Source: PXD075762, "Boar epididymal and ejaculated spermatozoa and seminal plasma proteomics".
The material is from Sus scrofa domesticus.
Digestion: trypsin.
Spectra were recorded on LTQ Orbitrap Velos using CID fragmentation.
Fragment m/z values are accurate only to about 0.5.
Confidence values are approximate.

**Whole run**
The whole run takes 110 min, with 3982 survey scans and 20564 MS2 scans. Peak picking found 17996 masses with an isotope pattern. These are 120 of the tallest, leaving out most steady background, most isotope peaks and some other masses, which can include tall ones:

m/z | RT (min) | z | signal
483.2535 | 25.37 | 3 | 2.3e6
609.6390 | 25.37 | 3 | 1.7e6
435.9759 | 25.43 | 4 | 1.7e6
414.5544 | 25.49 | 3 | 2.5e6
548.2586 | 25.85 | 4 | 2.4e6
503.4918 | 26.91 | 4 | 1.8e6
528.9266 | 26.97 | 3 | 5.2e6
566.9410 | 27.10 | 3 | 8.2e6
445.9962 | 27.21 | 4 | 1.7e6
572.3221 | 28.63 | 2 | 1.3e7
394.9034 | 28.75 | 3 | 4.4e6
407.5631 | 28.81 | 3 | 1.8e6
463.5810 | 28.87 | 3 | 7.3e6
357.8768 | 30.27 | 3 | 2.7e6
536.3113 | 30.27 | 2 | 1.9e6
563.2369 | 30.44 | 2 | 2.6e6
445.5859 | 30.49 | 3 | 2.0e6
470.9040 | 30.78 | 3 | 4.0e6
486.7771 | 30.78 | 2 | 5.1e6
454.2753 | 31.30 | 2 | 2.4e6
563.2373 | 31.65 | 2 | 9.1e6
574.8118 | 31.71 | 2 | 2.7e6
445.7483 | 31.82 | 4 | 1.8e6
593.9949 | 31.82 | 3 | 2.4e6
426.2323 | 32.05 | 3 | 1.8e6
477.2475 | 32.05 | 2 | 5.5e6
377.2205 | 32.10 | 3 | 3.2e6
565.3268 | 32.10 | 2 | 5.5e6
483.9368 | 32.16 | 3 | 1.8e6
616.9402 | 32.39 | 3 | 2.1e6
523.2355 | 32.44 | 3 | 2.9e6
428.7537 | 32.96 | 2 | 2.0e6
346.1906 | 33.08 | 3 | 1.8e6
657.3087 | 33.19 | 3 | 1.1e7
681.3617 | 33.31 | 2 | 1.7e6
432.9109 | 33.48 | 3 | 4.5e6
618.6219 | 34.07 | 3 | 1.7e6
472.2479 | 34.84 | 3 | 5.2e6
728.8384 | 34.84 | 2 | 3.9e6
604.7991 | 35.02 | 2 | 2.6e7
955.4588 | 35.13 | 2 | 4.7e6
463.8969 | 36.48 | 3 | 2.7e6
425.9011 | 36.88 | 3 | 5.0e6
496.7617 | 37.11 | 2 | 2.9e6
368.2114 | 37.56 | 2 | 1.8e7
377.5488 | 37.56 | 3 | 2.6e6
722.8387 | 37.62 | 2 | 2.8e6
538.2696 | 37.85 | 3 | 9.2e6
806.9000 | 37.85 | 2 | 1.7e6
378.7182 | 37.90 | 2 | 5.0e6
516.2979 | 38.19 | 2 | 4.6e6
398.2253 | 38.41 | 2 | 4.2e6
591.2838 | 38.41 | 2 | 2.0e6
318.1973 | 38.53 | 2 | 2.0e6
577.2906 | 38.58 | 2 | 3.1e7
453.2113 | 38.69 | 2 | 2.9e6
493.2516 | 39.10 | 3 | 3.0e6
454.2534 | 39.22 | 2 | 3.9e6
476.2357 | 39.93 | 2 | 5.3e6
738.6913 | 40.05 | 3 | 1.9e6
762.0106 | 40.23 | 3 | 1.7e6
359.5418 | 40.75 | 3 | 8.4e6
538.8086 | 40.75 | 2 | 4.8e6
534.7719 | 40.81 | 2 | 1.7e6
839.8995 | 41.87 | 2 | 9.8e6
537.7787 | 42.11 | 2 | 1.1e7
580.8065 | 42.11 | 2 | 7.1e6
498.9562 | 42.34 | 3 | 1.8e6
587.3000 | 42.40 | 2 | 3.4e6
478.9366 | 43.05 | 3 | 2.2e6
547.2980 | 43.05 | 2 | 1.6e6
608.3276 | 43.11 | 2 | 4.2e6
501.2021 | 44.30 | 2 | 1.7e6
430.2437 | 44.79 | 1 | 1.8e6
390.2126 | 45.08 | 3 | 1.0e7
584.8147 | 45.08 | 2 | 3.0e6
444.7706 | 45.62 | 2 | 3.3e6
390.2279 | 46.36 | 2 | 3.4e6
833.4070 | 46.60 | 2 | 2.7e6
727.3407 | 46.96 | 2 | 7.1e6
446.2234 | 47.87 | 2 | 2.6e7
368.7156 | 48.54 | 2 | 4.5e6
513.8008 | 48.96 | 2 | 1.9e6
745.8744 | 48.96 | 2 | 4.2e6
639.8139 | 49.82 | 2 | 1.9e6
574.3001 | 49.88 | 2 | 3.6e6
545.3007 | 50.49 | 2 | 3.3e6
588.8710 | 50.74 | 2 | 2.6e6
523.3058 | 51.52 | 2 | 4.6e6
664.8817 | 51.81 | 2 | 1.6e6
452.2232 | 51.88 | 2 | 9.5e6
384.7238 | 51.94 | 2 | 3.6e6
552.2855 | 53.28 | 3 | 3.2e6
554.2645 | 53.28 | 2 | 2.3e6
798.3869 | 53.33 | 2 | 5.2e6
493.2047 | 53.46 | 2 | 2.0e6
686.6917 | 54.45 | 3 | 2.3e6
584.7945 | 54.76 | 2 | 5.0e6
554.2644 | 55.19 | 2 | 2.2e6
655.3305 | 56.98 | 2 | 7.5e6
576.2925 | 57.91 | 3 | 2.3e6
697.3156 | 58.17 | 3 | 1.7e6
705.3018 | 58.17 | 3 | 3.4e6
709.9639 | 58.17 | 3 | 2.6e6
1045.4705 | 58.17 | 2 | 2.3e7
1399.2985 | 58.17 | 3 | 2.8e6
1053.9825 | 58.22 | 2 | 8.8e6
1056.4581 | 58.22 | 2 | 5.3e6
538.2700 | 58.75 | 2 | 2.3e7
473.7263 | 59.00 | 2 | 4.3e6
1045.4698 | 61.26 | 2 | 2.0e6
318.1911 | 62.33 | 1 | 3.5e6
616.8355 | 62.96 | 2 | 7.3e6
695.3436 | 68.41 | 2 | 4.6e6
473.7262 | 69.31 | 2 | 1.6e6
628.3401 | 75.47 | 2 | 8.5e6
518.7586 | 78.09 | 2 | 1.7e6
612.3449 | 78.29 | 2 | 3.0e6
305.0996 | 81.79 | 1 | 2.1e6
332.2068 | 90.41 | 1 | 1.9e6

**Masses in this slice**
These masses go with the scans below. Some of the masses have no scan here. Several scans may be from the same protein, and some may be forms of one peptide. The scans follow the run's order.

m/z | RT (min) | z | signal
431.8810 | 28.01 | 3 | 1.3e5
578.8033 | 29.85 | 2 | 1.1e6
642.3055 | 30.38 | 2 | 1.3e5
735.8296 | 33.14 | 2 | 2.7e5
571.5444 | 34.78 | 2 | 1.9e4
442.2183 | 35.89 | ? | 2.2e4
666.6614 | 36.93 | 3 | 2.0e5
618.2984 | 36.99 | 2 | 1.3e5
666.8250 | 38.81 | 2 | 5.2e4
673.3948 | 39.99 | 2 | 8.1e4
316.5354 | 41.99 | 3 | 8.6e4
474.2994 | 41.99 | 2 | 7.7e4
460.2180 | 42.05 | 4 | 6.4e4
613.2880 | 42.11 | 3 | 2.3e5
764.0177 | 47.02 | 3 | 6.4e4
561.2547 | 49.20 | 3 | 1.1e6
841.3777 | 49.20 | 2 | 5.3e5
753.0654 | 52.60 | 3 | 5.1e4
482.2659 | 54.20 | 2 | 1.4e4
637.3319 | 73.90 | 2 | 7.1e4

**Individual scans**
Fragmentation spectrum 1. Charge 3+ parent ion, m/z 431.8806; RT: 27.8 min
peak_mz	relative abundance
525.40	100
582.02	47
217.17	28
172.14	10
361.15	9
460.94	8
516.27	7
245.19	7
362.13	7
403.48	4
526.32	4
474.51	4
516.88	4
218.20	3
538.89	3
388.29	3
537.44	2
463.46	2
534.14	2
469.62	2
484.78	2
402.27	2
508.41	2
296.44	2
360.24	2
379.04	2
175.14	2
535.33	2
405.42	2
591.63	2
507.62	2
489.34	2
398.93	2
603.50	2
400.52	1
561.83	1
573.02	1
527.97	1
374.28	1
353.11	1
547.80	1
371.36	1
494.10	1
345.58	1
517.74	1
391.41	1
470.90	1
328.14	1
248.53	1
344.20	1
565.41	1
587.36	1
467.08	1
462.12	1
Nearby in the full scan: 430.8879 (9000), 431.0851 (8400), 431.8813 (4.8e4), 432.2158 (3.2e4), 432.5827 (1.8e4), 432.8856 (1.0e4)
Ion assignments:
m/z 463.46: y3
m/z 403.48: y7^2
m/z 460.94: y8^2
m/z 525.40: y9^2
m/z 582.02: y10^2
m/z 245.19: b2
m/z 217.17: a2
Plausible peptides:
1) MIEDTLGAC(+57.02)KR | 99%

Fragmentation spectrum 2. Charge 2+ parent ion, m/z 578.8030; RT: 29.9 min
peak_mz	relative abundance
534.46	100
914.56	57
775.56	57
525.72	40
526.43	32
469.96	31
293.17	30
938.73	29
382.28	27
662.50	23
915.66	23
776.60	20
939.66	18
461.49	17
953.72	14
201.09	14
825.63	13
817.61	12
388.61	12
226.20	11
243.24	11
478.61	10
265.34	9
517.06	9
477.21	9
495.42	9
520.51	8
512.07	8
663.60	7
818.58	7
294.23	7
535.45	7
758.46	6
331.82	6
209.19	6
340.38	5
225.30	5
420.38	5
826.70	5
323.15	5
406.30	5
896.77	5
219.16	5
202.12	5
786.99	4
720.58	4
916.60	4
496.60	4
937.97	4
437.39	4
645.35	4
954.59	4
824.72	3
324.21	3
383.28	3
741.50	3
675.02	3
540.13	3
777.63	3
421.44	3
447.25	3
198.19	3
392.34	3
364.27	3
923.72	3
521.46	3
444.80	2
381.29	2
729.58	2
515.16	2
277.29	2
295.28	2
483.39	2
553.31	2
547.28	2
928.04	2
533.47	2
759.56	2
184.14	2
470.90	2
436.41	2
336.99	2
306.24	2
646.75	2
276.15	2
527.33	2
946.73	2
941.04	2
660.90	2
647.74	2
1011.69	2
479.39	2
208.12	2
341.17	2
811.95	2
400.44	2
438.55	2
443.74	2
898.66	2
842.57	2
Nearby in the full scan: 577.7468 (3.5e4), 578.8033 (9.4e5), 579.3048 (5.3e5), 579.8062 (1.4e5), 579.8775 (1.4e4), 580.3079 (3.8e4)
Ion assignments:
m/z 219.16: y2
m/z 382.28: y3
m/z 495.42: y4
m/z 817.61: y7
m/z 914.56: y8
m/z 243.24: b2
m/z 340.38: b3
m/z 437.39: b4
m/z 534.46: b5
m/z 662.50: b6
m/z 775.56: b7
m/z 388.61: b7^2
m/z 938.73: b8
m/z 469.96: b8^2
m/z 364.27: y3-H2O
m/z 225.30: b2-H2O
m/z 226.20: b2-NH3
m/z 420.38: b4-NH3
m/z 645.35: b6-NH3
m/z 758.46: b7-NH3
m/z 383.28: y3 M+1
m/z 535.45: b5 M+1
m/z 663.60: b6 M+1
m/z 759.56: b7-NH3 M+1
m/z 776.60: b7 M+1
m/z 818.58: y7 M+1
m/z 915.66: y8 M+1
m/z 939.66: b8 M+1
Plausible peptides:
1) KNPPPQIYEA | 99%

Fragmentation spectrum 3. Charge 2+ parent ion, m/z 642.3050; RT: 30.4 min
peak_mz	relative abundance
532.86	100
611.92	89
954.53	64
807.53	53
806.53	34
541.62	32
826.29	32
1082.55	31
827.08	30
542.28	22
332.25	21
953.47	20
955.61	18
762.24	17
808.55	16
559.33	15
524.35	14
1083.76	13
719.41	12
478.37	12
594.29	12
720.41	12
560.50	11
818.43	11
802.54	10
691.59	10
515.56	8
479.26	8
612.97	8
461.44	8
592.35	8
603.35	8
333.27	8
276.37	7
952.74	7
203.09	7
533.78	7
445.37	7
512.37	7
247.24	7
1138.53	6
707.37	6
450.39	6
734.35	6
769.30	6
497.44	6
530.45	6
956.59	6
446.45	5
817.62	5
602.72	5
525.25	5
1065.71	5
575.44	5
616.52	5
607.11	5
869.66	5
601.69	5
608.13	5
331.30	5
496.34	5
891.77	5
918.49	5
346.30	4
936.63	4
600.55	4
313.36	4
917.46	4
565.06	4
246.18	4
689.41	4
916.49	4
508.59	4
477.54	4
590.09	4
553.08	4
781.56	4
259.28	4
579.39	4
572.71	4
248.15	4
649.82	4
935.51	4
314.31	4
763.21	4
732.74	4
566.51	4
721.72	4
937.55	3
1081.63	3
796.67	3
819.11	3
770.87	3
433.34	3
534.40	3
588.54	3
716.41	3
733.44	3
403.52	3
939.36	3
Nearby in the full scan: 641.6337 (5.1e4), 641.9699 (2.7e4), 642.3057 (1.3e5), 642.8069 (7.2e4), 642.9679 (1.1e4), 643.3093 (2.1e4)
Ion assignments:
m/z 332.25: y3
m/z 445.37: y4
m/z 559.33: y5
m/z 719.41: y6
m/z 806.53: y7
m/z 953.47: y8
m/z 1081.63: y9
m/z 541.62: y9^2
m/z 203.09: b2
m/z 331.30: b3
m/z 478.37: b4
m/z 542.28: y5-NH3
m/z 707.37: b6-H2O
Plausible peptides:
1) TTQFSC(+57.02)NLGQK | 99%

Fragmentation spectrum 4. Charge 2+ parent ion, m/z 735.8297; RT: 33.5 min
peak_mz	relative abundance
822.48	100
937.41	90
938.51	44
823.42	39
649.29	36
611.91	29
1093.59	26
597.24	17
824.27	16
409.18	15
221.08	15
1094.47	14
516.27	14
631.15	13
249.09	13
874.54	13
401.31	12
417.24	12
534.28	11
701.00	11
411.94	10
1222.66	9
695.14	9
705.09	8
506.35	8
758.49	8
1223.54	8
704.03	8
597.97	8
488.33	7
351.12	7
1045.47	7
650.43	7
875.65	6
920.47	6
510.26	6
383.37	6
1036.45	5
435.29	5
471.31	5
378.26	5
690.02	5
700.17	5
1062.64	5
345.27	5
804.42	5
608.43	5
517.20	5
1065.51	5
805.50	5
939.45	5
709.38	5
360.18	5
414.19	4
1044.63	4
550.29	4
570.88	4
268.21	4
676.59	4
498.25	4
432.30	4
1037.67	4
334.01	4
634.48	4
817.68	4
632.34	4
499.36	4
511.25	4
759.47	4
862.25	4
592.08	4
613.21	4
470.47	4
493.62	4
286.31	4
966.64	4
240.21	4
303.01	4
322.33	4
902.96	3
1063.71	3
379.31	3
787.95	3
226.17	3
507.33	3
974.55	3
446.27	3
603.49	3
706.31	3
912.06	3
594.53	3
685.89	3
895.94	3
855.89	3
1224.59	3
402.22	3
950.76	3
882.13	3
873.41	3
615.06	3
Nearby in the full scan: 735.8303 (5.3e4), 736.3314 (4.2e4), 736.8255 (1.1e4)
Ion assignments:
m/z 409.18: y3
m/z 510.26: y4
m/z 597.24: y5
m/z 822.48: y7
m/z 411.94: y7^2
m/z 937.41: y8
m/z 1036.45: y9
m/z 1093.59: y10
m/z 1222.66: y11
m/z 611.91: y11^2
m/z 249.09: b2
m/z 378.26: b3
m/z 435.29: b4
m/z 534.28: b5
m/z 649.29: b6
m/z 874.54: b8
m/z 804.42: y7-H2O
m/z 360.18: b3-H2O
m/z 417.24: b4-H2O
m/z 516.27: b5-H2O
m/z 1045.47: b10-NH3
m/z 221.08: a2
m/z 506.35: a5
m/z 517.20: b5-H2O M+1
m/z 650.43: b6 M+1
m/z 823.42: y7 M+1
m/z 875.65: b8 M+1
m/z 938.51: y8 M+1
m/z 1094.47: y10 M+1
m/z 1223.54: y11 M+1
Plausible peptides:
1) TFEGVDPQSTSM(+15.99)R | 99%

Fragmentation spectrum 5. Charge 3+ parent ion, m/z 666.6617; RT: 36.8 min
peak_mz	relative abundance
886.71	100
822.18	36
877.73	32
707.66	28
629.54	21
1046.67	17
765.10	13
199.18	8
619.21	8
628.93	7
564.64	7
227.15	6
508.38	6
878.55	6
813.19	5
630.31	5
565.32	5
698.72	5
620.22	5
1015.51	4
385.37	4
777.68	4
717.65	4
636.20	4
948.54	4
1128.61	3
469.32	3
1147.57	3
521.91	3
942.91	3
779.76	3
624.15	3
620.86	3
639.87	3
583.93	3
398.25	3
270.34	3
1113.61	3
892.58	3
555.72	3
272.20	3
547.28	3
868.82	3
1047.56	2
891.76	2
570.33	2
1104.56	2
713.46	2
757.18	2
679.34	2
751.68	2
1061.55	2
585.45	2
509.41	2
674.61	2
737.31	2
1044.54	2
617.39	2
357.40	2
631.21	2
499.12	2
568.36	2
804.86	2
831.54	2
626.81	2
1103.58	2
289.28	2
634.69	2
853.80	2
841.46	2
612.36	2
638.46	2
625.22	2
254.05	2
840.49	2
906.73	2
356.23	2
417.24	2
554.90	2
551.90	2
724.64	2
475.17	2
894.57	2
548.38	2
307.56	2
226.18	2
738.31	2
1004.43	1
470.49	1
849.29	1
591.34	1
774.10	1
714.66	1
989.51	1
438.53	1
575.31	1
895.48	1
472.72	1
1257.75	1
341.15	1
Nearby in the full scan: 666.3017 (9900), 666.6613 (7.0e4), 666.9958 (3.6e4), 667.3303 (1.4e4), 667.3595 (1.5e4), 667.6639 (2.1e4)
Ion assignments:
m/z 617.39: y6
m/z 1015.51: y9
m/z 508.38: y9^2
m/z 1128.61: y10
m/z 629.54: y11^2
m/z 707.66: y13^2
m/z 765.10: y14^2
m/z 822.18: y15^2
m/z 886.71: y16^2
m/z 227.15: b2
m/z 585.45: b5
m/z 272.20: y3-NH3
m/z 877.73: y16-H2O^2
m/z 568.36: b5-NH3
m/z 199.18: a2
Plausible peptides:
1) LIENDGVEIHTC(+57.02)TVQGGR | 99%

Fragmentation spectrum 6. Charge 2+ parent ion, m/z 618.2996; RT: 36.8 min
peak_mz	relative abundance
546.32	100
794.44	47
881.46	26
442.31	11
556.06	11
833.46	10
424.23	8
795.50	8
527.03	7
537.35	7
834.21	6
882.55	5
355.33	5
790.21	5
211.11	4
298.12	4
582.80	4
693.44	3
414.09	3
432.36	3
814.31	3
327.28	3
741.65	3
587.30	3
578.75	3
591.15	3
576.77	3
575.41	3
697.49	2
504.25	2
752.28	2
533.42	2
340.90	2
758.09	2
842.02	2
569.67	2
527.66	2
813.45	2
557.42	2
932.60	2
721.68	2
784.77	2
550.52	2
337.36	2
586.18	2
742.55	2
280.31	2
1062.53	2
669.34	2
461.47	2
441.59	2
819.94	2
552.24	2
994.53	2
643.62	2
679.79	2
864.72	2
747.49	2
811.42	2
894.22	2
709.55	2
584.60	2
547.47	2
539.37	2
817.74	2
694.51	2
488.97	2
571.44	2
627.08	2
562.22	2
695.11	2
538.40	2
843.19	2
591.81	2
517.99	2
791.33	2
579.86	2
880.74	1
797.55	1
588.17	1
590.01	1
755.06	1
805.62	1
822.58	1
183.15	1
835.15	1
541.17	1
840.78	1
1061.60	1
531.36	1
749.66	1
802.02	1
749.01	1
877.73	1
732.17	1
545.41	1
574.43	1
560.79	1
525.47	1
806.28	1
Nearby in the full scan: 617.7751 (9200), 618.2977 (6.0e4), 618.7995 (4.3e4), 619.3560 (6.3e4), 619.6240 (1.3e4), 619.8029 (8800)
Ion assignments:
m/z 697.49: y5
m/z 794.44: y6
m/z 881.46: y7
m/z 546.32: y9^2
m/z 355.33: b4
m/z 442.31: b5
m/z 932.60: b9
m/z 337.36: b4-H2O
m/z 424.23: b5-H2O
m/z 327.28: a4
m/z 795.50: y6 M+1
m/z 882.55: y7 M+1
Plausible peptides:
1) GSPLSPTEYER | 99%

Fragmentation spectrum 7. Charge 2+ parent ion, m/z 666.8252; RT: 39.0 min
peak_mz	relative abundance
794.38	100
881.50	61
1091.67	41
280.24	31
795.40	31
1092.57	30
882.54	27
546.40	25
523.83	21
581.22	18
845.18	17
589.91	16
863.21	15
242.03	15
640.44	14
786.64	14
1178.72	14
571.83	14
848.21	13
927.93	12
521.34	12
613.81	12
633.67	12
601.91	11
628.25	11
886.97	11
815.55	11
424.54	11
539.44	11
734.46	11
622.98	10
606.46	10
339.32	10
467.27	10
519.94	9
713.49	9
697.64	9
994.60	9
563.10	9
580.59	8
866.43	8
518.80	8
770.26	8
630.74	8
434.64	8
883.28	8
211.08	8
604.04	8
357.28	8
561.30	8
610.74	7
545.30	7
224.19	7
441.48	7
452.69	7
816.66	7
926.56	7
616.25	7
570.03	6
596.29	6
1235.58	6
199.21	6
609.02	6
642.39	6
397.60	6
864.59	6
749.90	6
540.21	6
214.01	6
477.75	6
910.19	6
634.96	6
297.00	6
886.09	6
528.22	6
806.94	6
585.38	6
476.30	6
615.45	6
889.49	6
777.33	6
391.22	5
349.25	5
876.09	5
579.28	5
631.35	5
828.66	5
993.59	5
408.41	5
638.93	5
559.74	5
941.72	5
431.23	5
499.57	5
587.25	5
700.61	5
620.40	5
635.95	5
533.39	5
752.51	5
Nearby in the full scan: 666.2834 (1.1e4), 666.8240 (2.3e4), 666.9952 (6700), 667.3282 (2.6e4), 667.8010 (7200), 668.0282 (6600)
Compared with scan 6, the neutral mass is about 97.05 Da heavier. Recurring here: scan 6's y5, y6, y7 and y9^2. Shifted by that mass: that scan's b5 to 539.44 (b6 here).
Ion assignments:
m/z 467.27: y3
m/z 596.29: y4
m/z 697.64: y5
m/z 794.38: y6
m/z 881.50: y7
m/z 994.60: y8
m/z 1091.67: y9
m/z 546.40: y9^2
m/z 1178.72: y10
m/z 589.91: y10^2
m/z 1235.58: y11
m/z 242.03: b3
m/z 339.32: b4
m/z 539.44: b6
m/z 866.43: b9
m/z 579.28: y4-NH3
m/z 777.33: y6-NH3
m/z 224.19: b3-H2O
m/z 521.34: b6-H2O
m/z 795.40: y6 M+1
m/z 882.54: y7 M+1
m/z 1092.57: y9 M+1
Plausible peptides:
1) PGSPLSPTEYER | 99%

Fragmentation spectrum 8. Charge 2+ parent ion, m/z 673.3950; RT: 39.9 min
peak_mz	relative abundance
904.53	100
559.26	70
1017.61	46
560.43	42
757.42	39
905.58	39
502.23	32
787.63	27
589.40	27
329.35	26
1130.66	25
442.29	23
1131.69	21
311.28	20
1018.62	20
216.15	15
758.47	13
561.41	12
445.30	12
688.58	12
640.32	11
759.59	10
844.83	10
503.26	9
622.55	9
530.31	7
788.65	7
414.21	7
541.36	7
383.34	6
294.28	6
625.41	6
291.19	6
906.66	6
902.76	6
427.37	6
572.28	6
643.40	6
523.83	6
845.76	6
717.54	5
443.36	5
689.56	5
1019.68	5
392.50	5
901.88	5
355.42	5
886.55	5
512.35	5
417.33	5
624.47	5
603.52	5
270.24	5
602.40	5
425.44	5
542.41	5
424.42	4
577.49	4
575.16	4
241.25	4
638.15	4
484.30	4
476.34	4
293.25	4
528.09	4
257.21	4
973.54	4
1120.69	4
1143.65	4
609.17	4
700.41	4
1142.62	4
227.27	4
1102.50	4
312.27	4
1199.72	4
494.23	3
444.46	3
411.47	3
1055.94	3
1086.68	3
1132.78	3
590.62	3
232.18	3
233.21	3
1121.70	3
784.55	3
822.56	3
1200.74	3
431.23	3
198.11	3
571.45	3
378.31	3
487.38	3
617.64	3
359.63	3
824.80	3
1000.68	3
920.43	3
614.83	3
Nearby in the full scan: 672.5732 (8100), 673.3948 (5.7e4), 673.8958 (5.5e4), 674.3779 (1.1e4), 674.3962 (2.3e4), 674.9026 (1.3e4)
Ion assignments:
m/z 291.19: y3
m/z 445.30: y5
m/z 502.23: y6
m/z 559.26: y7
m/z 757.42: y9
m/z 904.53: y10
m/z 1017.61: y11
m/z 1130.66: y12
m/z 216.15: b2
m/z 329.35: b3
m/z 442.29: b4
m/z 589.40: b5
m/z 688.58: b6
m/z 787.63: b7
m/z 1142.62: b12
m/z 1199.72: b13
m/z 484.30: y6-H2O
m/z 541.36: y7-H2O
m/z 640.32: y8-H2O
m/z 886.55: y10-H2O
m/z 198.11: b2-H2O
m/z 311.28: b3-H2O
m/z 424.42: b4-H2O
m/z 571.45: b5-H2O
m/z 572.28: b5-NH3
m/z 443.36: b4 M+1
m/z 503.26: y6 M+1
m/z 689.56: b6 M+1
m/z 758.47: y9 M+1
m/z 788.65: b7 M+1
m/z 905.58: y10 M+1
m/z 1018.62: y11 M+1
m/z 1131.69: y12 M+1
m/z 1200.74: b13 M+1
Plausible peptides:
1) SKIIFVVGGPGSGK | 99%

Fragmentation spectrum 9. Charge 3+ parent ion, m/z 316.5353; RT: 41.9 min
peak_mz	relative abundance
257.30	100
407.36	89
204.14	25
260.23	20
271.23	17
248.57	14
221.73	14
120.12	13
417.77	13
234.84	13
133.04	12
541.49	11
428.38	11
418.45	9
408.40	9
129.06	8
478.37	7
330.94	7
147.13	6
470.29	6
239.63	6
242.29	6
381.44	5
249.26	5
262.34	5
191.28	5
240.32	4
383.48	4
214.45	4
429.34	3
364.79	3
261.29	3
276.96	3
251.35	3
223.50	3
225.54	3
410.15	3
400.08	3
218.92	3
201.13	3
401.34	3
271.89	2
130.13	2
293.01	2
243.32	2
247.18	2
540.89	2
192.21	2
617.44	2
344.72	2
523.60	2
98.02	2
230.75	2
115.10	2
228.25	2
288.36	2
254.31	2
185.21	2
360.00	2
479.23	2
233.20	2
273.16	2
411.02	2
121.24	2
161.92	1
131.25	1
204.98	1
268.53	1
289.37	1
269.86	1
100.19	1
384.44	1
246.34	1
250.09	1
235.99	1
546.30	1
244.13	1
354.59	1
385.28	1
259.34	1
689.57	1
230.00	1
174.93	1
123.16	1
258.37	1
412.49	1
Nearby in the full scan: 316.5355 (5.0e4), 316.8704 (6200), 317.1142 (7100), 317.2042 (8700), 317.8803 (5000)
Ion assignments:
m/z 147.13: y1
m/z 260.23: y2
m/z 407.36: y3
m/z 204.14: y3^2
m/z 478.37: y4
m/z 417.77: y7^2
m/z 470.29: b4
m/z 541.49: b5
m/z 271.23: b5^2
m/z 401.34: b7^2
m/z 120.12: imm(F)
m/z 408.40: y3 M+1
m/z 479.23: y4 M+1
Plausible peptides:
1) LKDLAFLK | 99%

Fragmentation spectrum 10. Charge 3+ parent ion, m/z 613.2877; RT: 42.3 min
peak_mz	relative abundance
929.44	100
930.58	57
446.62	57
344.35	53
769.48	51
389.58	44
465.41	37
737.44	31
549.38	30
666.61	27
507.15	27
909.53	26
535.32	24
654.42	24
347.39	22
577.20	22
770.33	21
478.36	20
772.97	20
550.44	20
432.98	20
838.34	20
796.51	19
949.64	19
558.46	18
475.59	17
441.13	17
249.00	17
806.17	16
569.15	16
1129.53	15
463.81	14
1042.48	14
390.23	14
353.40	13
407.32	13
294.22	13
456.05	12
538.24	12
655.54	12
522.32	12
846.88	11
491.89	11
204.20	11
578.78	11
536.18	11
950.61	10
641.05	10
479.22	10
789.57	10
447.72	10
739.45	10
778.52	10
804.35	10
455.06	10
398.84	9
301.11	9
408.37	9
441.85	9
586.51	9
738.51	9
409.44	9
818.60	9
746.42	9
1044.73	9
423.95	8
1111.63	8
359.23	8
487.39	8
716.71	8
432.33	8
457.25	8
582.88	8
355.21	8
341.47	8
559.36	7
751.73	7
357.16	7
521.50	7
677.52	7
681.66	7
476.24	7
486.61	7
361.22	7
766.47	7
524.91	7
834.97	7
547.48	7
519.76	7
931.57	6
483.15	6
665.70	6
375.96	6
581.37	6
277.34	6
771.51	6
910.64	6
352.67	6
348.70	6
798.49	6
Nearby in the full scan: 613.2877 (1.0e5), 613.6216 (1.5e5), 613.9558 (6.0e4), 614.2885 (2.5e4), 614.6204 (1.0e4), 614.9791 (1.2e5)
Ion assignments:
m/z 347.39: y3
m/z 654.42: y5
m/z 769.48: y6
m/z 929.44: y7
m/z 465.41: y7^2
m/z 1042.48: y8
m/z 1129.53: y9
m/z 772.97: y13^2
m/z 294.22: b2
m/z 407.32: b3
m/z 204.20: b3^2
m/z 478.36: b4
m/z 549.38: b5
m/z 355.21: b6^2
m/z 796.51: b7
m/z 398.84: b7^2
m/z 909.53: b8
m/z 535.32: b9^2
m/z 666.61: b11^2
m/z 746.42: b12^2
m/z 737.44: b12-H2O^2
m/z 655.54: y5 M+1
m/z 770.33: y6 M+1
m/z 910.64: b8 M+1
m/z 930.58: y7 M+1
Plausible peptides:
1) RHLAAC(+57.02)SLC(+57.02)DFC(+57.02)SLK | 99%

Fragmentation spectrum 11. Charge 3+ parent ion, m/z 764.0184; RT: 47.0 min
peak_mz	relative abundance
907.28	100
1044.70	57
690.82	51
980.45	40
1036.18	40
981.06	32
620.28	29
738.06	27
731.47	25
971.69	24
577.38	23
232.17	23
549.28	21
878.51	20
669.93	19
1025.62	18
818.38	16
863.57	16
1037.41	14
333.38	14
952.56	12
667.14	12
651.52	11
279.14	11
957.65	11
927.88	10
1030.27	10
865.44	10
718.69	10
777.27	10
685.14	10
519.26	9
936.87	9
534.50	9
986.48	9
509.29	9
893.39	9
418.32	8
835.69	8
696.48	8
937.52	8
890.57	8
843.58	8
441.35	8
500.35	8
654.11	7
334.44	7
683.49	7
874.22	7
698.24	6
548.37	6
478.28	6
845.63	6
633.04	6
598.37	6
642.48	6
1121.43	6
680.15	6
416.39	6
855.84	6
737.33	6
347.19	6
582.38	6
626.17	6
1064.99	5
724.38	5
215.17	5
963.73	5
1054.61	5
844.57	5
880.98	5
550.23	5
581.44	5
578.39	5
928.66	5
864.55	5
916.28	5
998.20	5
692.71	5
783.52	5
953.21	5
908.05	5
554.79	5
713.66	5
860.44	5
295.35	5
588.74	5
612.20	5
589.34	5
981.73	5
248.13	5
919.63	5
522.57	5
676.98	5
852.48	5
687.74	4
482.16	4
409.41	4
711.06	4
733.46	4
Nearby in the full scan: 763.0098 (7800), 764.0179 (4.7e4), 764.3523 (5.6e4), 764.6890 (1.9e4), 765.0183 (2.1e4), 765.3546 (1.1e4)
Ion assignments:
m/z 232.17: y2
m/z 347.19: y3
m/z 418.32: y4
m/z 519.26: y5
m/z 620.28: y6
m/z 878.51: y8
m/z 1025.62: y9
m/z 577.38: y10^2
m/z 669.93: y12^2
m/z 783.52: y14^2
m/z 863.57: y15^2
m/z 907.28: y16^2
m/z 980.45: y17^2
m/z 1044.70: y18^2
m/z 478.28: b4
m/z 952.56: b8
m/z 936.87: b16^2
m/z 1030.27: b18^2
m/z 731.47: y7-H2O
m/z 860.44: y8-H2O
m/z 971.69: y17-H2O^2
m/z 548.37: b5-NH3
Plausible peptides:
1) TTQFSC(+57.02)NLGQKFEETTADGR | 99%

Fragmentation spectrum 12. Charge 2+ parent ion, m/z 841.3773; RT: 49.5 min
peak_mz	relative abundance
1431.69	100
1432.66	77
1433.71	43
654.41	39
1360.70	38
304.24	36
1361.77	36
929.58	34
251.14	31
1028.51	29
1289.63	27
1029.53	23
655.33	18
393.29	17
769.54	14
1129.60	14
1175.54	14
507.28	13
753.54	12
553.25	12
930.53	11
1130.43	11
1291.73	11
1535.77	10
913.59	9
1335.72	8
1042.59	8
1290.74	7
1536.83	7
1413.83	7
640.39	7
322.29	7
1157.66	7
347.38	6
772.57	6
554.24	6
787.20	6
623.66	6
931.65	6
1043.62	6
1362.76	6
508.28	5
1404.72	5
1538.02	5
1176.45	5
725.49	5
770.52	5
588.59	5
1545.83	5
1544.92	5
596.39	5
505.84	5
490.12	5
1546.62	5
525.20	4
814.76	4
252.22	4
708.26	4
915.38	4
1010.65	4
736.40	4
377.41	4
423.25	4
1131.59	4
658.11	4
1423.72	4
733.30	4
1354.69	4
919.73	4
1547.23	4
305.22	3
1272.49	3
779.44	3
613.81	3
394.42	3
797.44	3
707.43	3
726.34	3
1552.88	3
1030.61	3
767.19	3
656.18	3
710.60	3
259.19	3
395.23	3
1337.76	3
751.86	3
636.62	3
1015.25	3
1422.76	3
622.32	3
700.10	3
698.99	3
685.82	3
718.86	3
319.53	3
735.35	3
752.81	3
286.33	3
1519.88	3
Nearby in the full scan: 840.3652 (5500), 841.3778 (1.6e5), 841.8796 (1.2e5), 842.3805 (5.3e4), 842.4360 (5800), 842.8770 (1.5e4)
Compared with scan 10, the neutral mass is about 156.10 Da lighter. Shared peaks include that scan's y3, y5, y6, y7, y8 and y9. Shifted by that mass: that scan's b3 to 251.14 (b2 here), b4 to 322.29 (b3 here), b5 to 393.29 (b4 here), b7 to 640.39 (b6 here), b8 to 753.54 (b7 here).
Ion assignments:
m/z 347.38: y3
m/z 507.28: y4
m/z 654.41: y5
m/z 769.54: y6
m/z 929.58: y7
m/z 1042.59: y8
m/z 1129.60: y9
m/z 1289.63: y10
m/z 1360.70: y11
m/z 1431.69: y12
m/z 251.14: b2
m/z 322.29: b3
m/z 393.29: b4
m/z 553.25: b5
m/z 640.39: b6
m/z 753.54: b7
m/z 913.59: b8
m/z 1028.51: b9
m/z 1175.54: b10
m/z 1335.72: b11
m/z 1422.76: b12
m/z 1535.77: b13
m/z 304.24: b3-H2O
m/z 622.32: b6-H2O
m/z 735.35: b7-H2O
m/z 1157.66: b10-H2O
m/z 1404.72: b12-H2O
m/z 725.49: a7
m/z 394.42: b4 M+1
m/z 508.28: y4 M+1
m/z 655.33: y5 M+1
m/z 770.52: y6 M+1
m/z 930.53: y7 M+1
m/z 1029.53: b9 M+1
m/z 1043.62: y8 M+1
m/z 1130.43: y9 M+1
m/z 1176.45: b10 M+1
m/z 1290.74: y10 M+1
m/z 1361.77: y11 M+1
m/z 1432.66: y12 M+1
m/z 1536.83: b13 M+1
Plausible peptides:
1) HLAAC(+57.02)SLC(+57.02)DFC(+57.02)SLK | 99%

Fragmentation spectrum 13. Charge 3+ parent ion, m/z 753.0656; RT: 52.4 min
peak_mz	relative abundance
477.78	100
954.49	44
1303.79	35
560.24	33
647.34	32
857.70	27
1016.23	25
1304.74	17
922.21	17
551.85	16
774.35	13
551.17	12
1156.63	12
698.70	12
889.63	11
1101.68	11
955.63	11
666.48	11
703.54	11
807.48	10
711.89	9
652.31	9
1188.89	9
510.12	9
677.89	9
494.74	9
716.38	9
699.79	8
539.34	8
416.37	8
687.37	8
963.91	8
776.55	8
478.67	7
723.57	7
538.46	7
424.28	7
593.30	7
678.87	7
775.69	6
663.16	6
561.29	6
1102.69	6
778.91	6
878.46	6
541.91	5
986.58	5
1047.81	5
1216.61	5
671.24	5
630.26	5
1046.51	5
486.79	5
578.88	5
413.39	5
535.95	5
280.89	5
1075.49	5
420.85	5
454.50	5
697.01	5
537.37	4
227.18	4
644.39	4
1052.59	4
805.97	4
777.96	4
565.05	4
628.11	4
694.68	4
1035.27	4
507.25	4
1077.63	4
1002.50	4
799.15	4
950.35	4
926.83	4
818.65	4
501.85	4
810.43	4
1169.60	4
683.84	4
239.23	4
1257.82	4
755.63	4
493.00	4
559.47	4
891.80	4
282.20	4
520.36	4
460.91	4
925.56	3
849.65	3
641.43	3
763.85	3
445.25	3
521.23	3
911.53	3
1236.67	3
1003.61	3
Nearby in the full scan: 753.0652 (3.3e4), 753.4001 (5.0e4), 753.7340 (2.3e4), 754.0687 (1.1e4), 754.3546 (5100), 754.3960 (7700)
Ion assignments:
m/z 560.24: y5
m/z 647.34: y6
m/z 857.70: y8
m/z 954.49: y9
m/z 477.78: y9^2
m/z 1156.63: y11
m/z 578.88: y11^2
m/z 1016.23: y19^2
m/z 677.89: y19^3
m/z 227.18: b2
m/z 889.63: b8
m/z 1002.50: b9
m/z 1101.68: b10
m/z 551.17: b10^2
m/z 1188.89: b11
m/z 1303.79: b12
m/z 652.31: b12^2
m/z 849.65: b16^2
m/z 561.29: y5 M+1
m/z 955.63: y9 M+1
m/z 1003.61: b9 M+1
m/z 1102.69: b10 M+1
m/z 1304.74: b12 M+1
Plausible peptides:
1) ILPEEHAVLVSDPPLSPSSNR | 90%

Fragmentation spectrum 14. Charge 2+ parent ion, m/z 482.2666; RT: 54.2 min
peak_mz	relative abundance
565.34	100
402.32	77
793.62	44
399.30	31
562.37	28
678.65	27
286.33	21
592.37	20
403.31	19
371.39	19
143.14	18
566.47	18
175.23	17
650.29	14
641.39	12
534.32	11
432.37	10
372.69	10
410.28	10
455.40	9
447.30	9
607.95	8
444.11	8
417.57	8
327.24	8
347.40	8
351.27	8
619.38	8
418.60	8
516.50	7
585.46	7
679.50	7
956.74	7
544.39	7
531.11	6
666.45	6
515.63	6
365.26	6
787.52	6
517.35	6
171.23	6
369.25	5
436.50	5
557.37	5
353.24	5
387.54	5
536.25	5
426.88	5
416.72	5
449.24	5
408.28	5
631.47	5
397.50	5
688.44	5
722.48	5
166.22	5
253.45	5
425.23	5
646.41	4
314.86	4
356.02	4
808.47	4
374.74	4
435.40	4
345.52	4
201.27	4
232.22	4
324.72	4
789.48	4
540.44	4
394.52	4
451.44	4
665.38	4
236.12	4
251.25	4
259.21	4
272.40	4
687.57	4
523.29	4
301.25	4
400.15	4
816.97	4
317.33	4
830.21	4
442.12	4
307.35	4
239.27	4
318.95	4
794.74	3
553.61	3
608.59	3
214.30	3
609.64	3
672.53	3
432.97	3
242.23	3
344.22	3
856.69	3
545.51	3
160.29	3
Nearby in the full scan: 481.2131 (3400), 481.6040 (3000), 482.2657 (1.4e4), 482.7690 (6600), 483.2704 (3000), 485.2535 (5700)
Ion assignments:
m/z 175.23: y1
m/z 402.32: y4
m/z 565.34: y5
m/z 678.65: y6
m/z 793.62: y7
m/z 171.23: b2
m/z 286.33: b3
m/z 399.30: b4
m/z 562.37: b5
m/z 619.38: b6
m/z 789.48: b8
m/z 544.39: b5-H2O
m/z 143.14: a2
m/z 400.15: b4 M+1
m/z 403.31: y4 M+1
m/z 545.51: b5-H2O M+1
m/z 566.47: y5 M+1
m/z 679.50: y6 M+1
m/z 794.74: y7 M+1
Plausible peptides:
1) GLDLYGGLR | 99%

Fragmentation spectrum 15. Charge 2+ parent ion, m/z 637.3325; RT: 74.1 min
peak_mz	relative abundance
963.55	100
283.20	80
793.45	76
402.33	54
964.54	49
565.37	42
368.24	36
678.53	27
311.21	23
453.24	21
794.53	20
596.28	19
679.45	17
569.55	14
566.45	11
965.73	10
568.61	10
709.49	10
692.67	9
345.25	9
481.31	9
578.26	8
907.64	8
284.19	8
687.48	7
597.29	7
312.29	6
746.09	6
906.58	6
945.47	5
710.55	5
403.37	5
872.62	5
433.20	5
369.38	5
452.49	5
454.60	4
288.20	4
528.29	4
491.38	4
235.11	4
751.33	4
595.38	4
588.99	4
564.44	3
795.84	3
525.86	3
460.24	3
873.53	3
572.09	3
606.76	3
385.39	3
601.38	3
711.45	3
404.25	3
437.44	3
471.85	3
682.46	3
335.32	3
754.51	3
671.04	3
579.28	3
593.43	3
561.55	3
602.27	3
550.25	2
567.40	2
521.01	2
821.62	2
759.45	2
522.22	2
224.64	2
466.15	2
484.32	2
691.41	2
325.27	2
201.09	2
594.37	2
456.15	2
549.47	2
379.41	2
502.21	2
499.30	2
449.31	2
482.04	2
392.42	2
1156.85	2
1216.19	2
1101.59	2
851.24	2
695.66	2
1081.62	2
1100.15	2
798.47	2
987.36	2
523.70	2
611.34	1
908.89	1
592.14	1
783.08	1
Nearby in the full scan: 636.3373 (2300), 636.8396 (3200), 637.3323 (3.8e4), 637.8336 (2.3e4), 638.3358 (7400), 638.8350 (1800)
Relative to scan 14, this peptide measures about 310.13 Da heavier. Recurring here: scan 14's y4, y5, y6 and y7. Moved by the same mass: that scan's b2 to 481.31 (b4 here), b3 to 596.28 (b5 here), b4 to 709.49 (b6 here), b5 to 872.62 (b7 here).
Ion assignments:
m/z 288.20: y2
m/z 345.25: y3
m/z 402.33: y4
m/z 565.37: y5
m/z 678.53: y6
m/z 793.45: y7
m/z 906.58: y8
m/z 963.55: y9
m/z 311.21: b2
m/z 368.24: b3
m/z 481.31: b4
m/z 596.28: b5
m/z 709.49: b6
m/z 872.62: b7
m/z 578.26: b5-H2O
m/z 691.41: b6-H2O
m/z 1081.62: b10-H2O
m/z 283.20: a2
m/z 453.24: a4
m/z 369.38: b3 M+1
m/z 403.37: y4 M+1
m/z 566.45: y5 M+1
m/z 579.28: b5-H2O M+1
m/z 597.29: b5 M+1
m/z 710.55: b6 M+1
m/z 794.53: y7 M+1
m/z 873.53: b7 M+1
m/z 964.54: y9 M+1
Plausible peptides:
1) FYGLDLYGGLR | 99%

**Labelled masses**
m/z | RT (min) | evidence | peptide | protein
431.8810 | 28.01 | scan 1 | MIEDTLGAC(+57.02)KR | Beta-defensin 109-like (A0A4X1TPH8)
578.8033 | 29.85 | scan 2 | KNPPPQIYEA | DEFB136
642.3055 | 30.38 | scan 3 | TTQFSC(+57.02)NLGQK | Cytosolic fatty-acid binding proteins domain-containing protein (A0A8D0WWD7)
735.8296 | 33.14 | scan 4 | TFEGVDPQSTSM(+15.99)R | a variant or close relative of GDI2
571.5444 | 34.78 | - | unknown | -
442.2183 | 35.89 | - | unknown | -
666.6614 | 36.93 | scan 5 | LIENDGVEIHTC(+57.02)TVQGGR | DEFB136
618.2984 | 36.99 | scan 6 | GSPLSPTEYER | ACRBP
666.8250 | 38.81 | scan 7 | PGSPLSPTEYER | ACRBP
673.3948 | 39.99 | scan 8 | SKIIFVVGGPGSGK | AK1
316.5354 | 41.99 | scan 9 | LKDLAFLK | SLC35A4 upstream open reading frame protein (A0A8D1PDT0)
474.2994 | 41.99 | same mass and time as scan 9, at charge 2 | LKDLAFLK | SLC35A4 upstream open reading frame protein (A0A8D1PDT0)
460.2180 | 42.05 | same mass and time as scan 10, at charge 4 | RHLAAC(+57.02)SLC(+57.02)DFC(+57.02)SLK | ACRBP
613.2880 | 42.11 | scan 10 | RHLAAC(+57.02)SLC(+57.02)DFC(+57.02)SLK | ACRBP
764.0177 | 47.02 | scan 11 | TTQFSC(+57.02)NLGQKFEETTADGR | Cytosolic fatty-acid binding proteins domain-containing protein (A0A8D0WWD7)
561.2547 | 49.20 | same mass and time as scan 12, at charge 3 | HLAAC(+57.02)SLC(+57.02)DFC(+57.02)SLK | ACRBP
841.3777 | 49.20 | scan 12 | HLAAC(+57.02)SLC(+57.02)DFC(+57.02)SLK | ACRBP
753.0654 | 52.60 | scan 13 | ILPEEHAVLVSDPPLSPSSNR | Actin like 7B (A0A8D1MNQ7)
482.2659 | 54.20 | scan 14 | GLDLYGGLR | ACRBP
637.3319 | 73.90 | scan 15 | FYGLDLYGGLR | ACRBP

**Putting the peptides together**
- Scans 2 and 5: 2 peptides of Defensin beta 136 (DEFB136, A0A8D0J6N0). These scans cover residues 22-39 and 66-75 of its 75 residues.
- Scans 3 and 11: 2 peptides of Cytosolic fatty-acid binding proteins domain-containing protein (A0A8D0WWD7). These scans cover residues 161-180 of its 235 residues.
- Scans 6, 7, 10, 12, 14 and 15: 6 peptides of Acrosin-binding protein (ACRBP, Q29016). These scans cover residues 34-45, 363-377 and 424-434 of its 539 residues.